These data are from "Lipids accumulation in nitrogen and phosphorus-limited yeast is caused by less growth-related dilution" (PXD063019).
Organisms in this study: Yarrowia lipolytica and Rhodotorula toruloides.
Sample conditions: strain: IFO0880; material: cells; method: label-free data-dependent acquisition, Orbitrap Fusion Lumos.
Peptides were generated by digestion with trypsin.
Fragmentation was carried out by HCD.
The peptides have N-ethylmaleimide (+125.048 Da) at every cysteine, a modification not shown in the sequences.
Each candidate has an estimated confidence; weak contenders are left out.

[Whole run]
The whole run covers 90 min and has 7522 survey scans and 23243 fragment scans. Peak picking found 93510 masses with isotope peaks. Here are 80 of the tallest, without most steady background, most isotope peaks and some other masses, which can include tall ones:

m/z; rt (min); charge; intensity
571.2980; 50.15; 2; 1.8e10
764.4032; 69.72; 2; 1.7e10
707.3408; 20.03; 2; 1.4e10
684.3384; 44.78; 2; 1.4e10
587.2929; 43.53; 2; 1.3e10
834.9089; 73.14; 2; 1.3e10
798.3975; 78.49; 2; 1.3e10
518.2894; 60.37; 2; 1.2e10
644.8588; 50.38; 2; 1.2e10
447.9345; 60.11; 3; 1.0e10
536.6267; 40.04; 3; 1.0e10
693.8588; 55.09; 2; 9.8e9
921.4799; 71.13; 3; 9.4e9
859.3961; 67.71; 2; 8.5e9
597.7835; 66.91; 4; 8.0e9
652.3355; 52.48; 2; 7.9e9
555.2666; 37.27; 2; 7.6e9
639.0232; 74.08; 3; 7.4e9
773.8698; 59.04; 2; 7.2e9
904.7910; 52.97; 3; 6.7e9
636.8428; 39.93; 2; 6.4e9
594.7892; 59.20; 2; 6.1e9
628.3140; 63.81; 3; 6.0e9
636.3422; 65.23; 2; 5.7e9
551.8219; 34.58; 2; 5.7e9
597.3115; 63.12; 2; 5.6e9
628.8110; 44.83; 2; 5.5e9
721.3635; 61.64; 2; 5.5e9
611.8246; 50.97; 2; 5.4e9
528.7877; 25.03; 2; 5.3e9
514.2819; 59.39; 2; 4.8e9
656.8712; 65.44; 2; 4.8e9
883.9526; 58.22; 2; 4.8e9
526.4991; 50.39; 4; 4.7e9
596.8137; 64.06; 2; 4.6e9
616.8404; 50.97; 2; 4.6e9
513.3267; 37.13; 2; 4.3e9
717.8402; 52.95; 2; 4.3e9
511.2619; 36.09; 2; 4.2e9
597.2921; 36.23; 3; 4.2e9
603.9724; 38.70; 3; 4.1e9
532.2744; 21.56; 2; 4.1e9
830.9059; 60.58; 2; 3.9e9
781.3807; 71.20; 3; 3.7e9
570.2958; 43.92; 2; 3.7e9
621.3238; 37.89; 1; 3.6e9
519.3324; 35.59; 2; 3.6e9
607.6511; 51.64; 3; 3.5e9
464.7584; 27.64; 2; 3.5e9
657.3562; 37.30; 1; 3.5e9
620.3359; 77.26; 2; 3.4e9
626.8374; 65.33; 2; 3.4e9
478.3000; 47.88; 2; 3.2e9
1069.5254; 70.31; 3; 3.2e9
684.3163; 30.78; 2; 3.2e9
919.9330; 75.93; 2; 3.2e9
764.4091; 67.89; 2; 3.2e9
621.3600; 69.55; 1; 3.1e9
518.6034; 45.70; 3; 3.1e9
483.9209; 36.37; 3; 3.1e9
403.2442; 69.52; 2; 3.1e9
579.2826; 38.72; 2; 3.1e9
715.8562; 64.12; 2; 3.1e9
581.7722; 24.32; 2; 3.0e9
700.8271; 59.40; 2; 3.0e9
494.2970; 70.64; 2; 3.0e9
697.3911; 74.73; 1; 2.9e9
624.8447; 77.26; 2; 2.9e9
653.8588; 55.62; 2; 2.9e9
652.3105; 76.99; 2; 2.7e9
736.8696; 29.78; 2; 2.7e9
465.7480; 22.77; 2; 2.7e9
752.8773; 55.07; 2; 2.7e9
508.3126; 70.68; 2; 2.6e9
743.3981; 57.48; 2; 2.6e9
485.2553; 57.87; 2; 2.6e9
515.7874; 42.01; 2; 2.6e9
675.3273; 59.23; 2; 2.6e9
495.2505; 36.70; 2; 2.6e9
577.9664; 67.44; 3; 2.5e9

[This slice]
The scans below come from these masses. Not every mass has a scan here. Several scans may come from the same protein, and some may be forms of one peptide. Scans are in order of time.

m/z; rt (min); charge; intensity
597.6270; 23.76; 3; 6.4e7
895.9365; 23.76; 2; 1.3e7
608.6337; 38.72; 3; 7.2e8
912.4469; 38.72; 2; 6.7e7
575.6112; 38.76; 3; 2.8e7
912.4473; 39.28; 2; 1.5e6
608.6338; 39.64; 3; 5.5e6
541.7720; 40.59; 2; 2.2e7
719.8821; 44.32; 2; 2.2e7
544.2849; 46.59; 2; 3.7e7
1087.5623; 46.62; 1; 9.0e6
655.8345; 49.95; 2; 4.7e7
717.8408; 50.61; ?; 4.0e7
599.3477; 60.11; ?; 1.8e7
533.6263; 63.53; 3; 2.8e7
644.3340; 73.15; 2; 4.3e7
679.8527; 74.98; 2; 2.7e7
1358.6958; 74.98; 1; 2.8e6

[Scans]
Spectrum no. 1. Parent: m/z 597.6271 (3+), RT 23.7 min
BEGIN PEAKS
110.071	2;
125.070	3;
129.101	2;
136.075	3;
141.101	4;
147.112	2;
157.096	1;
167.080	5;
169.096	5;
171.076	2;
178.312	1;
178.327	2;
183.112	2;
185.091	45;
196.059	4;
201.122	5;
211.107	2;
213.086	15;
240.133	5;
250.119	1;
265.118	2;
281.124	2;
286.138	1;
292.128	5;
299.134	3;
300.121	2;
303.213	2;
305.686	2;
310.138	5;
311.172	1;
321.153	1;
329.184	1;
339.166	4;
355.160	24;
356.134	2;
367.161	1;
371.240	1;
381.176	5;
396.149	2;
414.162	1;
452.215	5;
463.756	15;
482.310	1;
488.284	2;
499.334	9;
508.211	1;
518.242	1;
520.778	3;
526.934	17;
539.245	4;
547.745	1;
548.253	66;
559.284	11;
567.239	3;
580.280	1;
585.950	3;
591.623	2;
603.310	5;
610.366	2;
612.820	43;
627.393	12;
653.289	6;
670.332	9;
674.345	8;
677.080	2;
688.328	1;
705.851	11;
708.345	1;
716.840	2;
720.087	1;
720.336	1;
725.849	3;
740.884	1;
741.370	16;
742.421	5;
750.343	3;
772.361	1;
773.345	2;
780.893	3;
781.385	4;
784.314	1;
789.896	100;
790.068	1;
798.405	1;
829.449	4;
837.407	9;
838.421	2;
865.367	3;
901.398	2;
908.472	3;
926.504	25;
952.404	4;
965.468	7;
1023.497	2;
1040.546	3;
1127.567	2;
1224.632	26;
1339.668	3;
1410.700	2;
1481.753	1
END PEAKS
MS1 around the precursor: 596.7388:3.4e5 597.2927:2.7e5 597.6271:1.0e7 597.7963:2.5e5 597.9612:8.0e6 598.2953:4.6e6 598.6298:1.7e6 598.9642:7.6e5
Candidate: DPPAADPSNPSDQPVRK - very high, 99%
Source protein: BY PROTMAP: gi|472581643|gb|EMS19371.1| zinc finger, PHD-type protein [Rhodosporidium toruloides NP11] (FGENESH: predicted gene_9.509, A0A0K3CKU7)
Matched peaks:
789.896,y15++
185.091,a2+
612.820,y11++
1224.632,y11+
926.504,y8+
355.160,internal PAAD
526.934,y15+++
741.370,y14++
213.086,b2+
463.756,y8++
627.393,y5+
705.851,y13++
559.284,y16+++
499.334,y4+
670.332,y12++
169.096,internal PA
742.421,y6+
240.133,internal PAA
310.138,b3+
452.215,b5+
381.176,b4+
292.128,b3-H2O+
829.449,y7+
781.385,y15-NH3++
141.101,internal PA-CO
539.245,a6+
780.893,y15-H2O++
567.239,b6+
865.367,b9+
520.778,y9++
299.134,internal PSN
1040.546,y9+
1339.668,y12+
281.124,internal PSN-H2O
147.112,y1+
610.366,y5-NH3+
129.101,y1-H2O+
305.686,y5-NH3++
1410.700,y13+
303.213,y2+
591.623,precursor-H2O+++
838.421,y16++
414.162,internal DPSN
482.310,y4-NH3+

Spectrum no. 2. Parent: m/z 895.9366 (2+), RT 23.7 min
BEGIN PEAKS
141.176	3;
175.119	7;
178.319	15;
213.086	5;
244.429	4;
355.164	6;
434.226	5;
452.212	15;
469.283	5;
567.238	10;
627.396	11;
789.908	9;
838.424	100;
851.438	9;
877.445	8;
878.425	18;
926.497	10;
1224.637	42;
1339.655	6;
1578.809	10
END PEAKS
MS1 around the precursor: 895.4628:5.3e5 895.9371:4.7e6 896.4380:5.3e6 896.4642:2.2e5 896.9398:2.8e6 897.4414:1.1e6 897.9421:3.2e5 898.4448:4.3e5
Same neutral mass as scan 1, in a different charge state and at about the same time. The peaks in common include that scan's b5+, b6+, y5+, y8+, y11+, y12+, y15++ and y16++.
Candidate: DPPAADPSNPSDQPVRK - high, 90%
Source protein: BY PROTMAP: gi|472581643|gb|EMS19371.1| zinc finger, PHD-type protein [Rhodosporidium toruloides NP11] (FGENESH: predicted gene_9.509, A0A0K3CKU7)
Matched peaks:
838.424,y16++
1224.637,y11+
452.212,b5+
627.396,y5+
926.497,y8+
567.238,b6+
1578.809,y15+
789.908,y15++
1339.655,y12+
213.086,b2+

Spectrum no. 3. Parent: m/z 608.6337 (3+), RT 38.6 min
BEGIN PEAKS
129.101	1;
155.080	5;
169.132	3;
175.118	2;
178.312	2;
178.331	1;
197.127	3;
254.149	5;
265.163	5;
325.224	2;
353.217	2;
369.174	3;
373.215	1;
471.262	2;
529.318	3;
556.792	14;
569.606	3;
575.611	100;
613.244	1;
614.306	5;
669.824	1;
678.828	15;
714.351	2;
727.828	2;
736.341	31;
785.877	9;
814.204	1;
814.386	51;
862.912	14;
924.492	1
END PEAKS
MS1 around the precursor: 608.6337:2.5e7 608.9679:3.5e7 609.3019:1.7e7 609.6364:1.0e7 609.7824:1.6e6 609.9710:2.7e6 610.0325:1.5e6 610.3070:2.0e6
Candidate: VPGVDEDGNPISDRPTR - very high, 99%
Source protein: BY PROTMAP: gi|472581643|gb|EMS19371.1| zinc finger, PHD-type protein [Rhodosporidium toruloides NP11] (FGENESH: predicted gene_9.509, A0A0K3CKU7)
Matched peaks:
575.611,y16+++
814.386,y15++
736.341,y13++
678.828,y12++
556.792,y10++
862.912,y16++
785.877,y14++
614.306,y11++
265.163,y4++
254.149,b3+
155.080,internal PG
369.174,internal PGVD
169.132,a2+
197.127,b2+
529.318,y4+
325.224,a4+
175.118,y1+
471.262,y8++
714.351,y6-NH3+
727.828,y13-NH3++
353.217,b4+
669.824,y12-H2O++
924.492,y8-NH3+
613.244,internal PGVDED
373.215,y3+

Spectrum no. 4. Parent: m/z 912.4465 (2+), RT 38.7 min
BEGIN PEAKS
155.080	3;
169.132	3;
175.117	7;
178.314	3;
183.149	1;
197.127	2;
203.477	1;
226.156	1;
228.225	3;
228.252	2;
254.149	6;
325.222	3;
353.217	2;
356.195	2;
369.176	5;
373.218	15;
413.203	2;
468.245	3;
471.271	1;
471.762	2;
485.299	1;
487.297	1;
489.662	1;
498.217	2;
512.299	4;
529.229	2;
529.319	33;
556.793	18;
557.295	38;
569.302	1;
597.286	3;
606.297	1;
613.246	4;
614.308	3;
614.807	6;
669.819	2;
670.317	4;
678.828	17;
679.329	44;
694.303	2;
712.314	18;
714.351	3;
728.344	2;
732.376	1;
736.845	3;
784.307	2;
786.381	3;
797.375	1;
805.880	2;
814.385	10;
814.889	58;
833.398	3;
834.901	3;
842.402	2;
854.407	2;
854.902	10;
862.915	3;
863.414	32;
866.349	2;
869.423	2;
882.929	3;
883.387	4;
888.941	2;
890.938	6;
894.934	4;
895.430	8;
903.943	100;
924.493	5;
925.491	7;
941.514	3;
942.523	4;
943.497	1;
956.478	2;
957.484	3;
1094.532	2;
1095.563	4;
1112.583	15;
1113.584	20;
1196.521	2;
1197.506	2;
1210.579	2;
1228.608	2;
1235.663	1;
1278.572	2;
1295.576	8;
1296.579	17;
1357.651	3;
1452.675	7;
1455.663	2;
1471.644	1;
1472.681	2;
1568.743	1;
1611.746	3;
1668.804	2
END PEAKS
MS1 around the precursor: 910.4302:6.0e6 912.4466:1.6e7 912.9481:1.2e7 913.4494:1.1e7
Same neutral mass as scan 3, in a different charge state and at about the same time. Shared peaks include that scan's y1+, y3+, y4+, y10++, y11++, y12++, y15++ and y16++.
Candidate: VPGVDEDGNPISDRPTR - very high, 99%
Source protein: BY PROTMAP: gi|472581643|gb|EMS19371.1| zinc finger, PHD-type protein [Rhodosporidium toruloides NP11] (FGENESH: predicted gene_9.509, A0A0K3CKU7)
Matched peaks:
903.943,precursor-NH3++
529.319,y4+
1113.584,y10+ isotope
556.793,y10++
712.314,b7+
678.828,y12++
373.218,y3+
1112.583,y10+
814.385,y15++
1295.576,b13+
175.117,y1+
254.149,b3+
924.493,y8-NH3+
369.176,internal PGVD
883.387,b9+
1095.563,y10-NH3+
512.299,y4-NH3+
613.246,internal PGVDED
670.317,y12-NH3++
862.915,y16++
941.514,y8+
155.080,internal PG
714.351,y6-NH3+
614.308,y11++
468.245,b5+
325.222,a4+
597.286,b6+
169.132,a2+
498.217,internal PGVDE
669.819,y12-H2O++
1210.579,y11-NH3+
353.217,b4+
197.127,b2+
694.303,b7-H2O+
805.880,y15-NH3++
356.195,y3-NH3+
866.349,b9-NH3+
854.407,y16-NH3++
413.203,internal PISD
569.302,internal PISDR
226.156,a3+

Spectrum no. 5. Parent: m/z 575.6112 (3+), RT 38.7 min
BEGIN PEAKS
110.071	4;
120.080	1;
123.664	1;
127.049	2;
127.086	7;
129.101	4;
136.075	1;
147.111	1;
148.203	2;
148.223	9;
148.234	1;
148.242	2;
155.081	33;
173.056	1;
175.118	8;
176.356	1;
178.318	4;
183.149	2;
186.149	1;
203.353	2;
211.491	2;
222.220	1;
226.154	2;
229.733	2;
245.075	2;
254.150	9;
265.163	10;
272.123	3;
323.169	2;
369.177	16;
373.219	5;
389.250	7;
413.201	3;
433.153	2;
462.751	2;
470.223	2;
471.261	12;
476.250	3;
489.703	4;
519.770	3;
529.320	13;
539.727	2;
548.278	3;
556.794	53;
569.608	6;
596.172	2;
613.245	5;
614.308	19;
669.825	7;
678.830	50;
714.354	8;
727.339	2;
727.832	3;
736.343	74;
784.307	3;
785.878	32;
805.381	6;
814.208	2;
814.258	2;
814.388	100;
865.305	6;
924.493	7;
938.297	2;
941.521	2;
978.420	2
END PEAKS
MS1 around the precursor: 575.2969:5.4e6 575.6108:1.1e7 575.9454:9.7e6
Compared with scan 4, this peptide measures about 99.07 Da lighter. The peaks in common include that scan's y1+, y3+, y4+, y8+, y10++, y11++, y12++ and y15++. Shifted by that mass: scan 4's b3+ to 155.081 (b2+ here), b4+ to 254.150 (b3+ here), b5+ to 369.177 (b4+ here), b7+ to 613.245 (b6+ here), b9+ to 784.307 (b8+ here).
Candidate: PGVDEDGNPISDRPTR - very high, 99%
Source protein: BY PROTMAP: gi|472581643|gb|EMS19371.1| zinc finger, PHD-type protein [Rhodosporidium toruloides NP11] (FGENESH: predicted gene_9.509, A0A0K3CKU7)
Matched peaks:
814.388,y15++
736.343,y13++
556.794,y10++
678.830,y12++
155.081,b2+
785.878,y14++
614.308,y11++
369.177,b4+
529.320,y4+
471.261,y8++
265.163,y4++
254.150,b3+
175.118,y1+
714.354,y6-NH3+
127.086,a2+
669.825,y12-H2O++
924.493,y8-NH3+
805.381,y15-H2O++
569.608,precursor-H2O+++
373.219,y3+
613.245,b6+
784.307,b8+
548.278,y10-NH3++
519.770,y9-NH3++
413.201,internal PISD
727.832,y13-NH3++
272.123,internal GVD
226.154,a3+
462.751,y8-NH3++
727.339,y13-H2O++
941.521,y8+
245.075,internal DE
173.056,internal DG

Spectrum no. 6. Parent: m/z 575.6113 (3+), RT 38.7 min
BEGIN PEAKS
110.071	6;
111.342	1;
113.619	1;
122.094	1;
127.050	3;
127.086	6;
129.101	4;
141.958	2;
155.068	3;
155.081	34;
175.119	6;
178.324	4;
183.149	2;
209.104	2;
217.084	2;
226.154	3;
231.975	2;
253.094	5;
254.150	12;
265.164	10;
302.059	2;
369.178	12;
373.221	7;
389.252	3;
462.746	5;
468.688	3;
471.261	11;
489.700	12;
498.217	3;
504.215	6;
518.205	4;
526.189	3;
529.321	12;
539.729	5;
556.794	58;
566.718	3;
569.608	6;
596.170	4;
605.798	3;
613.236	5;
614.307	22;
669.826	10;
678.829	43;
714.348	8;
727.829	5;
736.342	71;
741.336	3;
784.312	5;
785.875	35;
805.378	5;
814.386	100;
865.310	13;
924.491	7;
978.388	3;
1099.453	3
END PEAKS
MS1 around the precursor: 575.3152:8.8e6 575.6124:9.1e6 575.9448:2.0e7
The same precursor as scan 5 and at about the same time. Recurring here: that scan's y4++, y8++, y10++, y11++, y12++, y13++, y14++ and y15++.
Candidate: PGVDEDGNPISDRPTR - very high, 99%
Source protein: BY PROTMAP: gi|472581643|gb|EMS19371.1| zinc finger, PHD-type protein [Rhodosporidium toruloides NP11] (FGENESH: predicted gene_9.509, A0A0K3CKU7)
Matched peaks:
814.386,y15++
736.342,y13++
556.794,y10++
678.829,y12++
785.875,y14++
155.081,b2+
614.307,y11++
369.178,b4+
254.150,b3+
529.321,y4+
471.261,y8++
265.164,y4++
669.826,y12-H2O++
714.348,y6-NH3+
924.491,y8-NH3+
373.221,y3+
175.119,y1+
127.086,a2+
569.608,precursor-H2O+++
727.829,y13-NH3++
462.746,y8-NH3++
805.378,y15-H2O++
784.312,b8+
605.798,y11-NH3++
498.217,b5+
226.154,a3+

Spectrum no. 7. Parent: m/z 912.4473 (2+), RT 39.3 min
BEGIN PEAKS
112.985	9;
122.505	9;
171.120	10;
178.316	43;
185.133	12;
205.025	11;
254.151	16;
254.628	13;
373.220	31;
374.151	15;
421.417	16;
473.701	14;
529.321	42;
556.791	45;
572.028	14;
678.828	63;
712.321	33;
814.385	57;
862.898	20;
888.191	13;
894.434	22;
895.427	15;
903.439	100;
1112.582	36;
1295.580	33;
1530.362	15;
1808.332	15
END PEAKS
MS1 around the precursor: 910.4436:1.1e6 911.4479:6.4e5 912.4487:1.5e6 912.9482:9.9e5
The same neutral mass as scan 3, in a different charge state. The peaks in common include that scan's b3+, y3+, y4+, y10++, y12++, y15++ and y16++.
Candidate: VPGVDEDGNPISDRPTR - high, 90%
Source protein: BY PROTMAP: gi|472581643|gb|EMS19371.1| zinc finger, PHD-type protein [Rhodosporidium toruloides NP11] (FGENESH: predicted gene_9.509, A0A0K3CKU7)
Matched peaks:
903.439,precursor-H2O++
678.828,y12++
814.385,y15++
556.791,y10++
529.321,y4+
1112.582,y10+
712.321,b7+
1295.580,b13+
373.220,y3+
862.898,y16++
254.151,b3+

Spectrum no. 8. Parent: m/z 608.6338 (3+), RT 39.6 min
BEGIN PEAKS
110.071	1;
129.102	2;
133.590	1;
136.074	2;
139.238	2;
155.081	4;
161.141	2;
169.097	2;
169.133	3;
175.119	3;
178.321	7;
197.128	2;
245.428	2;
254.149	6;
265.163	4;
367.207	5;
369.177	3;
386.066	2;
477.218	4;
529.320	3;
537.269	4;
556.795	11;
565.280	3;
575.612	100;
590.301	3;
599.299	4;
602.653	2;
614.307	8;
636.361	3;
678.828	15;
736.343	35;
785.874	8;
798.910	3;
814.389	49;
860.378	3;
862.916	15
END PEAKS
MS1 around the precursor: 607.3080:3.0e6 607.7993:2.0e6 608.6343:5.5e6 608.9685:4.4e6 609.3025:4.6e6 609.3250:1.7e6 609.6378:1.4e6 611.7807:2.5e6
Same precursor as scan 3. The peaks in common include that scan's y10++, y11++, y12++, y13++, y14++, y15++, y16++ and y16+++.
Candidate: VPGVDEDGNPISDRPTR - very high, 99%
Source protein: BY PROTMAP: gi|472581643|gb|EMS19371.1| zinc finger, PHD-type protein [Rhodosporidium toruloides NP11] (FGENESH: predicted gene_9.509, A0A0K3CKU7)
Matched peaks:
575.612,y16+++
814.389,y15++
736.343,y13++
678.828,y12++
862.916,y16++
556.795,y10++
785.874,y14++
614.307,y11++
254.149,b3+
155.081,internal PG
265.163,y4++
169.133,a2+
529.320,y4+
369.177,internal PGVD
175.119,y1+
197.128,b2+

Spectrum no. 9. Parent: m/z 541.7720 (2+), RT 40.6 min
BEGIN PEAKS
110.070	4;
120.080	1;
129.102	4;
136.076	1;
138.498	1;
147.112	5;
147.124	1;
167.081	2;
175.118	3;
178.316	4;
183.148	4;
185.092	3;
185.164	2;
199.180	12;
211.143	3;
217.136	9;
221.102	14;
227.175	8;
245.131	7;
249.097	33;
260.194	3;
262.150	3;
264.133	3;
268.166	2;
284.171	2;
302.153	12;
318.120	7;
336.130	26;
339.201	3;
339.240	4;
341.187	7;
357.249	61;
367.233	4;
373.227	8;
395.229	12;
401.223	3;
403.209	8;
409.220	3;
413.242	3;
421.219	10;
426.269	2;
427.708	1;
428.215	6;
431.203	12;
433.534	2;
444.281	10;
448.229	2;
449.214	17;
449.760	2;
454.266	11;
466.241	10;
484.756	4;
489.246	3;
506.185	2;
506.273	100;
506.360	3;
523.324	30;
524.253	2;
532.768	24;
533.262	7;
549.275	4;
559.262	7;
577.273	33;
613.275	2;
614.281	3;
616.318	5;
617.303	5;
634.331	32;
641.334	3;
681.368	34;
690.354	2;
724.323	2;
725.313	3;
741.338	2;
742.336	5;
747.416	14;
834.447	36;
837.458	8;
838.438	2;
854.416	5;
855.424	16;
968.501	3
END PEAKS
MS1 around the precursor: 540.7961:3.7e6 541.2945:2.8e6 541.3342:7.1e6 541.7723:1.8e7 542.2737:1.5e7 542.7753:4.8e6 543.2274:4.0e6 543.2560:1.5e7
Candidate: [Gln->pyro-Glu]-QHSLQPFSR - very high, 99%
Source protein: RHTO0S03e10176g1_1 (RHTO0S_03e10176g, A0A061ALQ5)
Matched peaks:
506.273,y4+
834.447,y7+
577.273,b5+
249.097,b2+
634.331,y5+
336.130,b3+
532.768,precursor-H2O++
449.214,b4+
221.102,a2+
747.416,y6+
431.203,b4-H2O+
421.219,a4+
466.241,internal HSLQ
217.136,internal PF-CO
533.262,precursor-NH3++
245.131,internal PF
318.120,b3-H2O+
559.262,b5-H2O+
617.303,y5-NH3+
616.318,y5-H2O+
549.275,a5+
110.070,imm(H)
489.246,y4-NH3+
262.150,y2+
175.118,y1+
339.201,internal LQP
409.220,y3+
120.080,imm(F)

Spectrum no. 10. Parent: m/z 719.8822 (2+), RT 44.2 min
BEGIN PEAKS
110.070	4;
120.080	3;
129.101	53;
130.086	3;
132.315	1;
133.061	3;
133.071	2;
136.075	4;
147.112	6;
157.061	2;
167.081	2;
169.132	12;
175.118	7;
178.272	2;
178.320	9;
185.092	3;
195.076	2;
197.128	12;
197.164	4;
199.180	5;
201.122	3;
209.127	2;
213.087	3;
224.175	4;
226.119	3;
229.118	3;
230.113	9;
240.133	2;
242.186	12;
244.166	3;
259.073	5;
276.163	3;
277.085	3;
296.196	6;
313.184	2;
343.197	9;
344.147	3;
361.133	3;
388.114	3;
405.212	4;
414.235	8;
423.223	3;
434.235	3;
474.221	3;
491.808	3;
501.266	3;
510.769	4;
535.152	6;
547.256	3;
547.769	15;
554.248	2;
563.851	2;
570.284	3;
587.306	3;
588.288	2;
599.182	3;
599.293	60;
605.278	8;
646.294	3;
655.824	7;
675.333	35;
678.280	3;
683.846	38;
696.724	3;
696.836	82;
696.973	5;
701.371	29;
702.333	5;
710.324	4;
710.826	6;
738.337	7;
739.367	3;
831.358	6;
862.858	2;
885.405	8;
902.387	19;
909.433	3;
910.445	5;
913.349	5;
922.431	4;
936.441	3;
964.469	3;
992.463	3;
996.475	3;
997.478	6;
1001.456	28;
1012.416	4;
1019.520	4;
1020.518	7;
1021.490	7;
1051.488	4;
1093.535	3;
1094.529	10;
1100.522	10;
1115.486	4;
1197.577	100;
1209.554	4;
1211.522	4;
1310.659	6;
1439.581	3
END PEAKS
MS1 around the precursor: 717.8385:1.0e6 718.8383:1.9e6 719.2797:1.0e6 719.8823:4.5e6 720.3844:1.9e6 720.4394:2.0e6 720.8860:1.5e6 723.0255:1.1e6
Candidate: KIPVVANYYEDK - moderate, 65%; KLPVVANYYEDK - very low, 35%
I/L variants: identical fragment masses.
Source protein: Ubiquinol-cytochrome-c reductase complex subunit (QCR10)-domain containing protein (AAT19DRAFT_13608, A0A2T0AC13)
Matched peaks (best match):
1197.577,y10+
599.293,y10++
129.101,y1-H2O+
1001.456,y8+
902.387,y7+
242.186,b2+
1100.522,y9+
1310.659,y11+
831.358,y6+
147.112,y1+
296.196,b6-NH3++
136.075,imm(Y)
224.175,b2-H2O+
130.086,y1-NH3+
554.248,y4+

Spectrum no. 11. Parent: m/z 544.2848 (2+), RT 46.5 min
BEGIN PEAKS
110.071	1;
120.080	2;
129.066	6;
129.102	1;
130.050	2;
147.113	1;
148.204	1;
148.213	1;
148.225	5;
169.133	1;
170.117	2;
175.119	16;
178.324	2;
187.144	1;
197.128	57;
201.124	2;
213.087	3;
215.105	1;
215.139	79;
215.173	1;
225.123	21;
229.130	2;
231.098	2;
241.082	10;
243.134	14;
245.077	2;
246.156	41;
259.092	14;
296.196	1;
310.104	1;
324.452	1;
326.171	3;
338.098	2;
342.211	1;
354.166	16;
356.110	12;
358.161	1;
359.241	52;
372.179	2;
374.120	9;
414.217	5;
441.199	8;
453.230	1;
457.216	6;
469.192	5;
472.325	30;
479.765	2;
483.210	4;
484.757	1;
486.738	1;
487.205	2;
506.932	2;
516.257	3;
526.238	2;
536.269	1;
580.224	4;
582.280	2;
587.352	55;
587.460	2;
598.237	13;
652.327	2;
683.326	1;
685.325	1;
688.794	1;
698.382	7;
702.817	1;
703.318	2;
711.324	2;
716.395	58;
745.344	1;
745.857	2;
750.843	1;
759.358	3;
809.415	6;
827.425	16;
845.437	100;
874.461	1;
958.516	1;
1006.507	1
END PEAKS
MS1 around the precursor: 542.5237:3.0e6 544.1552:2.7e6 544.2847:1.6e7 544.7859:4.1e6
Candidate: EIEEDIIAR - very high, 99%
Source protein: RHTO0S03e10176g1_1 (RHTO0S_03e10176g, A0A061ALQ5)
Matched peaks:
845.437,y7+
215.139,a2+
716.395,y6+
587.352,y5+
359.241,y3+
246.156,y2+
472.325,y4+
225.123,b2-H2O+
827.425,y7-H2O+
354.166,b3-H2O+
175.119,y1+
243.134,b2+
259.092,internal EE
598.237,b5-H2O+
356.110,internal EED-H2O
241.082,internal EE-H2O
374.120,internal EED
698.382,y6-H2O+
414.217,y7-H2O++
483.210,b4-H2O+
372.179,b3+
231.098,internal EE-CO
487.205,internal IEED
229.130,y2-NH3+
711.324,b6-H2O+
245.077,internal ED
479.765,y8++
358.161,internal EDI
958.516,y8+
342.211,y3-NH3+

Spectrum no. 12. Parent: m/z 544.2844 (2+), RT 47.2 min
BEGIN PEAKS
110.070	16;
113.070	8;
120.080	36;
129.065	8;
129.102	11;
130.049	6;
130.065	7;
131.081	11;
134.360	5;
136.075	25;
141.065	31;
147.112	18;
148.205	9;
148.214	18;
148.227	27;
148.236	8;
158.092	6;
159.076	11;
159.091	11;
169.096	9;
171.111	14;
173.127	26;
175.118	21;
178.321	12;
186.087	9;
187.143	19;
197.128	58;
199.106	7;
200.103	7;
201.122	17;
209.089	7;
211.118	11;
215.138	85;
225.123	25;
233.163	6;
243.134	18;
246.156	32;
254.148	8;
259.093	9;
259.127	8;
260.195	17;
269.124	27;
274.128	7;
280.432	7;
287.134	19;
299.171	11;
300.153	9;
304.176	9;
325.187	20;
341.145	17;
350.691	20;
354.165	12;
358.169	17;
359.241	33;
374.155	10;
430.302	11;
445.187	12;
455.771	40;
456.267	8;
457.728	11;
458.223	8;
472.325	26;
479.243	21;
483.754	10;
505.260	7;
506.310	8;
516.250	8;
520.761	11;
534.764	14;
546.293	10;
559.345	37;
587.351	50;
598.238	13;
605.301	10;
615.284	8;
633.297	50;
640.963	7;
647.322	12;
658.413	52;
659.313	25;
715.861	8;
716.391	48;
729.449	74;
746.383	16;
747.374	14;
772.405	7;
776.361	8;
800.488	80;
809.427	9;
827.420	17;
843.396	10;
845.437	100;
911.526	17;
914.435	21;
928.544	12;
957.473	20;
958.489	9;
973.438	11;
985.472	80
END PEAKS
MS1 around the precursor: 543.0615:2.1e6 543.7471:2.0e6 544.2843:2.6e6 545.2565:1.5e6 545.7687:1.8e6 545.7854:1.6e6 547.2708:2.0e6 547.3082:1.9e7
The same precursor as scan 11. The peaks in common include scan 11's b2+, y1+, y2+, y3+, y4+, y5+, y6+ and y7+.
Candidate: EIEEDIIAR - very high, 99%
Source protein: RHTO0S03e10176g1_1 (RHTO0S_03e10176g, A0A061ALQ5)
Matched peaks:
845.437,y7+
215.138,a2+
587.351,y5+
716.391,y6+
359.241,y3+
246.156,y2+
472.325,y4+
225.123,b2-H2O+
175.118,y1+
243.134,b2+
827.420,y7-H2O+
598.238,b5-H2O+
354.165,b3-H2O+
158.092,y1-NH3+

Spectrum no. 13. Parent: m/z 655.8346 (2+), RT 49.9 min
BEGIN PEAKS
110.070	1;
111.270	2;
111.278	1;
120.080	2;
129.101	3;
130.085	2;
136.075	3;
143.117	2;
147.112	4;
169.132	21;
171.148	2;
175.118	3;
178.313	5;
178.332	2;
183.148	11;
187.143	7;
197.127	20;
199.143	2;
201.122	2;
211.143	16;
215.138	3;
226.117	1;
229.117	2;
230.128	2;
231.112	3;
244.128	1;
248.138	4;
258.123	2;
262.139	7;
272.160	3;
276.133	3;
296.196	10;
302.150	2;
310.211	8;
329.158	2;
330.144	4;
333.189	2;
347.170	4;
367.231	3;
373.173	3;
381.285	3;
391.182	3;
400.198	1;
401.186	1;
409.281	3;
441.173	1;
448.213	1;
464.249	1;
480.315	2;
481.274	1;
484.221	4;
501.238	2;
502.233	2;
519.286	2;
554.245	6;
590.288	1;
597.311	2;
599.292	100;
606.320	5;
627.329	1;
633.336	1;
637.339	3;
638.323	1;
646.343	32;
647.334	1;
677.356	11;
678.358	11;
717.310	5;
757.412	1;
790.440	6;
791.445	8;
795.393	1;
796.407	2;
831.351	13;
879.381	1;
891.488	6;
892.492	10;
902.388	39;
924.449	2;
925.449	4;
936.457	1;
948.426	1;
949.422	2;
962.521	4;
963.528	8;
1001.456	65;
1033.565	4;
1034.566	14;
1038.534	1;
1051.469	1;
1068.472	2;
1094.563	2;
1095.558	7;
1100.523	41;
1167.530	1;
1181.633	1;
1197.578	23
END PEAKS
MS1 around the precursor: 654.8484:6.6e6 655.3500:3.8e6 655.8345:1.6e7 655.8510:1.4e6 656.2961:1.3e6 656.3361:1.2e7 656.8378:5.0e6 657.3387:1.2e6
Candidate: IPVVANYYEDK - moderate, 65%; LPVVANYYEDK - very low, 35%
I/L variants: identical fragment masses.
Source protein: Ubiquinol-cytochrome-c reductase complex subunit (QCR10)-domain containing protein (AAT19DRAFT_13608, A0A2T0AC13)
Matched peaks (best match):
599.292,y10++
1001.456,y8+
1100.523,y9+
902.388,y7+
1197.578,y10+
169.132,internal PV-CO
197.127,internal PV
211.143,b2+
831.351,y6+
183.148,a2+
296.196,internal PVV
310.211,b3+
262.139,y2+
554.245,y4+
717.310,y5+
147.112,y1+
136.075,imm(Y)
409.281,b4+
367.231,internal PVVA
391.182,y3+
381.285,a4+
373.173,y3-H2O+
129.101,y1-H2O+
171.148,internal VV-CO
480.315,b5+
199.143,internal VV
130.085,y1-NH3+
481.274,internal PVVAN
244.128,y2-H2O+
590.288,y10-H2O++
441.173,internal NYY
Another precursor seems to contribute: QFAATIASSVSAR (2+), giving y1+ 175.118, b2+ 276.133, y3+ 333.189, b3+ 347.170, y5+ 519.286, y6+ 606.320, y7+ 677.356, y8+ 790.440, y9+ 891.488, y10+ 962.521, y11+ 1033.565

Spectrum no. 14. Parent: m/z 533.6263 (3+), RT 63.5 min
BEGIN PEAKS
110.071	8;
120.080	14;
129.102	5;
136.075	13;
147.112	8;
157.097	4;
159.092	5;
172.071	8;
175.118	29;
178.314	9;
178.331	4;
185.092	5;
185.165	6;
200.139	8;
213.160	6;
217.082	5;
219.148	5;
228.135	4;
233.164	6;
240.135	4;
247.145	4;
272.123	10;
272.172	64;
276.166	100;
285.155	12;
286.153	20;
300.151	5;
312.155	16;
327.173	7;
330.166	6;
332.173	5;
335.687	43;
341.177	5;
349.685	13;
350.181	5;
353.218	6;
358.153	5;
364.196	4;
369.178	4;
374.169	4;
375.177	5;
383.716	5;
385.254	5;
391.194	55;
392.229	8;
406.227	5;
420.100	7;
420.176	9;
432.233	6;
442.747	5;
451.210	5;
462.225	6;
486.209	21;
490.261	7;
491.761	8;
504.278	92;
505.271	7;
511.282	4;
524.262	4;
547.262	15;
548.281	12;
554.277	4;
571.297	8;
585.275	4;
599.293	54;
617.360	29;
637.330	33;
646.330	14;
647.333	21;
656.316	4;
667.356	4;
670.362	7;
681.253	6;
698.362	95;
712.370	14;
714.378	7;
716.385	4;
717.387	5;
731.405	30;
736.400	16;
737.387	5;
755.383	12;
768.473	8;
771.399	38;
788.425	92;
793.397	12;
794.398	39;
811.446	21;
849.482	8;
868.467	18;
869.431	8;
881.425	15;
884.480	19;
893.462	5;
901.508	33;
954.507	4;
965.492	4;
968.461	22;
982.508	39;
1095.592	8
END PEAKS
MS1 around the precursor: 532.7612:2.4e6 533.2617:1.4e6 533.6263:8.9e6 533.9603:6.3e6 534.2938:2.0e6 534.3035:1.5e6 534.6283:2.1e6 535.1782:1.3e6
Candidate: YGHQIVIGNLLDTR - very high, 99%
Source protein: RHTO0S03e10176g1_1 (RHTO0S_03e10176g, A0A061ALQ5)
Matched peaks:
276.166,y2+
698.362,b6+
504.278,y4+
788.425,y7+
391.194,y3+
599.293,b5+
982.508,b9+
771.399,y7-NH3+
901.508,y8+
731.405,y6+
617.360,y5+
175.118,y1+
811.446,b7+
486.209,b4+
884.480,y8-NH3+
868.467,b8+
312.155,internal LDT-H2O
136.075,imm(Y)
349.685,b6++
285.155,internal IGN
571.297,a5+
1095.592,b10+
110.071,imm(H)
200.139,internal NL-CO
491.761,b9++
172.071,internal GN
714.378,y6-NH3+
330.166,internal LDT
185.165,internal IV-CO
213.160,internal IV
442.747,y8-NH3++
406.227,b7++
358.153,b3+
300.151,b5++
217.082,internal DT
374.169,y3-NH3+
228.135,internal NL
965.492,b9-NH3+

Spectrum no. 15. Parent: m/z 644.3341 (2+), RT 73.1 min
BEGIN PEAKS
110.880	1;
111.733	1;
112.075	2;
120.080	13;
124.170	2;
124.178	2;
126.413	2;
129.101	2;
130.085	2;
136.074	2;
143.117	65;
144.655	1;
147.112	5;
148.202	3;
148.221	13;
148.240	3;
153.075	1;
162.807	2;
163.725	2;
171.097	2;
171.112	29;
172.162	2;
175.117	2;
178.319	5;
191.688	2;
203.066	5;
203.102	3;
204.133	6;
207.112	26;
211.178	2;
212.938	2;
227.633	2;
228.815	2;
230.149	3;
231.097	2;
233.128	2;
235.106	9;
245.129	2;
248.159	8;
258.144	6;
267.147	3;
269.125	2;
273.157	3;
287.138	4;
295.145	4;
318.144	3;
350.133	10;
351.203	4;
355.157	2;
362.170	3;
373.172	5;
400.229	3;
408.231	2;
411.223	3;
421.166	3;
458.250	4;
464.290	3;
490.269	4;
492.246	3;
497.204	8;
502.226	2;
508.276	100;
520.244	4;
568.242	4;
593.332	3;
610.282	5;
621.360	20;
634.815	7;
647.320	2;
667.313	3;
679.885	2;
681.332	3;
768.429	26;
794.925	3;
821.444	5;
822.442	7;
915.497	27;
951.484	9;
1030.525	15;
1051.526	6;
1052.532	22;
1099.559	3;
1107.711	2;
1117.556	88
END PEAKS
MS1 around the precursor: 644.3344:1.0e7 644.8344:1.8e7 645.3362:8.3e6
Candidate: AVSDFFIPYTK - very high, 99%
Source protein: RHTO0S03e10176g1_1 (RHTO0S_03e10176g, A0A061ALQ5)
Matched peaks:
508.276,y4+
1117.556,y9+
143.117,a2+
171.112,b2+
915.497,y7+
768.429,y6+
621.360,y5+
1030.525,y8+
120.080,imm(F)
350.133,internal SDF
497.204,internal SDFF
248.159,y2+
258.144,b3+
203.066,internal SD
147.112,y1+
373.172,b4+
490.269,y4-H2O+
295.145,internal FF
520.244,b5+
458.250,y7++
667.313,b6+
267.147,internal FF-CO
411.223,y3+
492.246,a5+
362.170,internal PYT
230.149,a3+
502.226,b5-H2O+
129.101,y1-H2O+
408.231,internal FFI
136.074,imm(Y)
355.157,b4-H2O+
130.085,y1-NH3+

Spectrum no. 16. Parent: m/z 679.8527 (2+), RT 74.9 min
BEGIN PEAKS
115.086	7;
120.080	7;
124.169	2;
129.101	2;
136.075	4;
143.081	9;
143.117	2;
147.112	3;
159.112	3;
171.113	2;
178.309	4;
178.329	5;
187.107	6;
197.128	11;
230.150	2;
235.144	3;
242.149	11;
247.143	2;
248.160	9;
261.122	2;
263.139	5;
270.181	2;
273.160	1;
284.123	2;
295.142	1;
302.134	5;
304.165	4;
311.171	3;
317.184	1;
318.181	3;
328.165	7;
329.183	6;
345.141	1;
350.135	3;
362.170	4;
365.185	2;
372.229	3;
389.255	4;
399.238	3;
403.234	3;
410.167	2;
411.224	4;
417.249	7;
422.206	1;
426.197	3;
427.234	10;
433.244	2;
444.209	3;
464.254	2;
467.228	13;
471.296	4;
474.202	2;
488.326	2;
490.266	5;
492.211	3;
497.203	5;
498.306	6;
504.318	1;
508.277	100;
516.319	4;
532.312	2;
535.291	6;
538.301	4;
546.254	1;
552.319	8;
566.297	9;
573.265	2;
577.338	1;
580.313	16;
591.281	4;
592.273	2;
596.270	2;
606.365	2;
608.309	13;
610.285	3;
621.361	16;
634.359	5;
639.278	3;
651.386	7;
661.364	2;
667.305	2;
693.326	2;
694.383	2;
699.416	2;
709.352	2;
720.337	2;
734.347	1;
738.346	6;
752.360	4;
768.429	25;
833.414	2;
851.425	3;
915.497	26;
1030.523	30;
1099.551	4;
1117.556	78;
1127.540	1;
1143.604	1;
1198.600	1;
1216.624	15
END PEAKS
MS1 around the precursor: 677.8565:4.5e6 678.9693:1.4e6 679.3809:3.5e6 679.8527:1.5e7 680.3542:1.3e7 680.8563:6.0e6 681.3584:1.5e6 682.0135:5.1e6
Compared with scan 15, the neutral mass is about 71.04 Da heavier. The peaks in common include that scan's y2+, y3+, y4+, y5+, y6+, y7+, y8+ and y9+. Moved by the same mass: that scan's b2+ to 242.149 (b3+ here), b3+ to 329.183 (b4+ here), b4+ to 444.209 (b5+ here), b5+ to 591.281 (b6+ here), b6+ to 738.346 (b7+ here).
Candidate: AAVSDFFIPYTK - very high, 99%
Source protein: RHTO0S03e10176g1_1 (RHTO0S_03e10176g, A0A061ALQ5)
Matched peaks:
508.277,y4+
1117.556,y9+
1030.523,y8+
915.497,y7+
768.429,y6+
621.361,y5+
1216.624,y10+
242.149,b3+
143.081,b2+
248.160,y2+
115.086,a2+
120.080,imm(F)
187.107,internal VS
738.346,b7+
329.183,b4+
302.134,internal VSD
497.203,internal SDFF
490.266,y4-H2O+
591.281,b6+
136.075,imm(Y)
1099.551,y9-H2O+
362.170,internal PYT
411.224,y3+
350.135,internal SDF
851.425,b8+
444.209,b5+
147.112,y1+
311.171,b4-H2O+
159.112,internal VS-CO
426.197,b5-H2O+
284.123,internal VSD-H2O
143.117,internal AV-CO
261.122,internal PY
171.113,internal AV
573.265,b6-H2O+
833.414,b8-H2O+
720.337,b7-H2O+
230.150,y2-H2O+
129.101,y1-H2O+
295.142,internal FF

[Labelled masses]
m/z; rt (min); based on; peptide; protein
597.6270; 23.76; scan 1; DPPAADPSNPSDQPVRK; BY PROTMAP: gi|472581643|gb|EMS19371.1| zinc finger, PHD-type protein [Rhodosporidium toruloides NP11] (A0A0K3CKU7)
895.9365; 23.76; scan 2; DPPAADPSNPSDQPVRK; BY PROTMAP: gi|472581643|gb|EMS19371.1| zinc finger, PHD-type protein [Rhodosporidium toruloides NP11] (A0A0K3CKU7)
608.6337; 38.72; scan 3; VPGVDEDGNPISDRPTR; BY PROTMAP: gi|472581643|gb|EMS19371.1| zinc finger, PHD-type protein [Rhodosporidium toruloides NP11] (A0A0K3CKU7)
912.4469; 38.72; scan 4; VPGVDEDGNPISDRPTR; BY PROTMAP: gi|472581643|gb|EMS19371.1| zinc finger, PHD-type protein [Rhodosporidium toruloides NP11] (A0A0K3CKU7)
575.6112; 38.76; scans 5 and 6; PGVDEDGNPISDRPTR; BY PROTMAP: gi|472581643|gb|EMS19371.1| zinc finger, PHD-type protein [Rhodosporidium toruloides NP11] (A0A0K3CKU7)
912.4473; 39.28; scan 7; VPGVDEDGNPISDRPTR; BY PROTMAP: gi|472581643|gb|EMS19371.1| zinc finger, PHD-type protein [Rhodosporidium toruloides NP11] (A0A0K3CKU7)
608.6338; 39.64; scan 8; VPGVDEDGNPISDRPTR; BY PROTMAP: gi|472581643|gb|EMS19371.1| zinc finger, PHD-type protein [Rhodosporidium toruloides NP11] (A0A0K3CKU7)
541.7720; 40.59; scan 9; [Gln->pyro-Glu]-QHSLQPFSR; RHTO0S03e10176g1_1 (A0A061ALQ5)
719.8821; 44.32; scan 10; KIPVVANYYEDK (I or L uncertain); Ubiquinol-cytochrome-c reductase complex subunit (QCR10)-domain containing protein (A0A2T0AC13)
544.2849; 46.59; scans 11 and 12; EIEEDIIAR; RHTO0S03e10176g1_1 (A0A061ALQ5)
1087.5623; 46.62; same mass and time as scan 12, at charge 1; EIEEDIIAR; RHTO0S03e10176g1_1 (A0A061ALQ5)
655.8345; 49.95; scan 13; IPVVANYYEDK (I or L uncertain); Ubiquinol-cytochrome-c reductase complex subunit (QCR10)-domain containing protein (A0A2T0AC13)
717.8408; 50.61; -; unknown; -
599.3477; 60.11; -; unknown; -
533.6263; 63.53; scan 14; YGHQIVIGNLLDTR; RHTO0S03e10176g1_1 (A0A061ALQ5)
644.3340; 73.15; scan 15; AVSDFFIPYTK; RHTO0S03e10176g1_1 (A0A061ALQ5)
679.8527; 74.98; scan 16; AAVSDFFIPYTK; RHTO0S03e10176g1_1 (A0A061ALQ5)
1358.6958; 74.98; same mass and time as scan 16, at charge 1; AAVSDFFIPYTK; RHTO0S03e10176g1_1 (A0A061ALQ5)

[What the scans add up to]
- Scans 1, 2, 3, 4, 5, 6, 7 and 8: 3 peptides of BY PROTMAP: gi|472581643|gb|EMS19371.1| zinc finger, PHD-type protein [Rhodosporidium toruloides NP11] (FGENESH: predicted gene_9.509, A0A0K3CKU7). These scans cover residues 357-373 and 577-593 of its 971 residues.
- Scans 9, 11, 12, 14, 15 and 16: 5 peptides of RHTO0S03e10176g1_1 (RHTO0S_03e10176g, A0A061ALQ5). These scans cover residues 93-101, 248-259, 319-332 and 359-367 of its 381 residues.
- Scans 10 and 13: 2 peptides of Ubiquinol-cytochrome-c reductase complex subunit (QCR10)-domain containing protein (AAT19DRAFT_13608, A0A2T0AC13). These scans cover residues 91-102 of its 110 residues.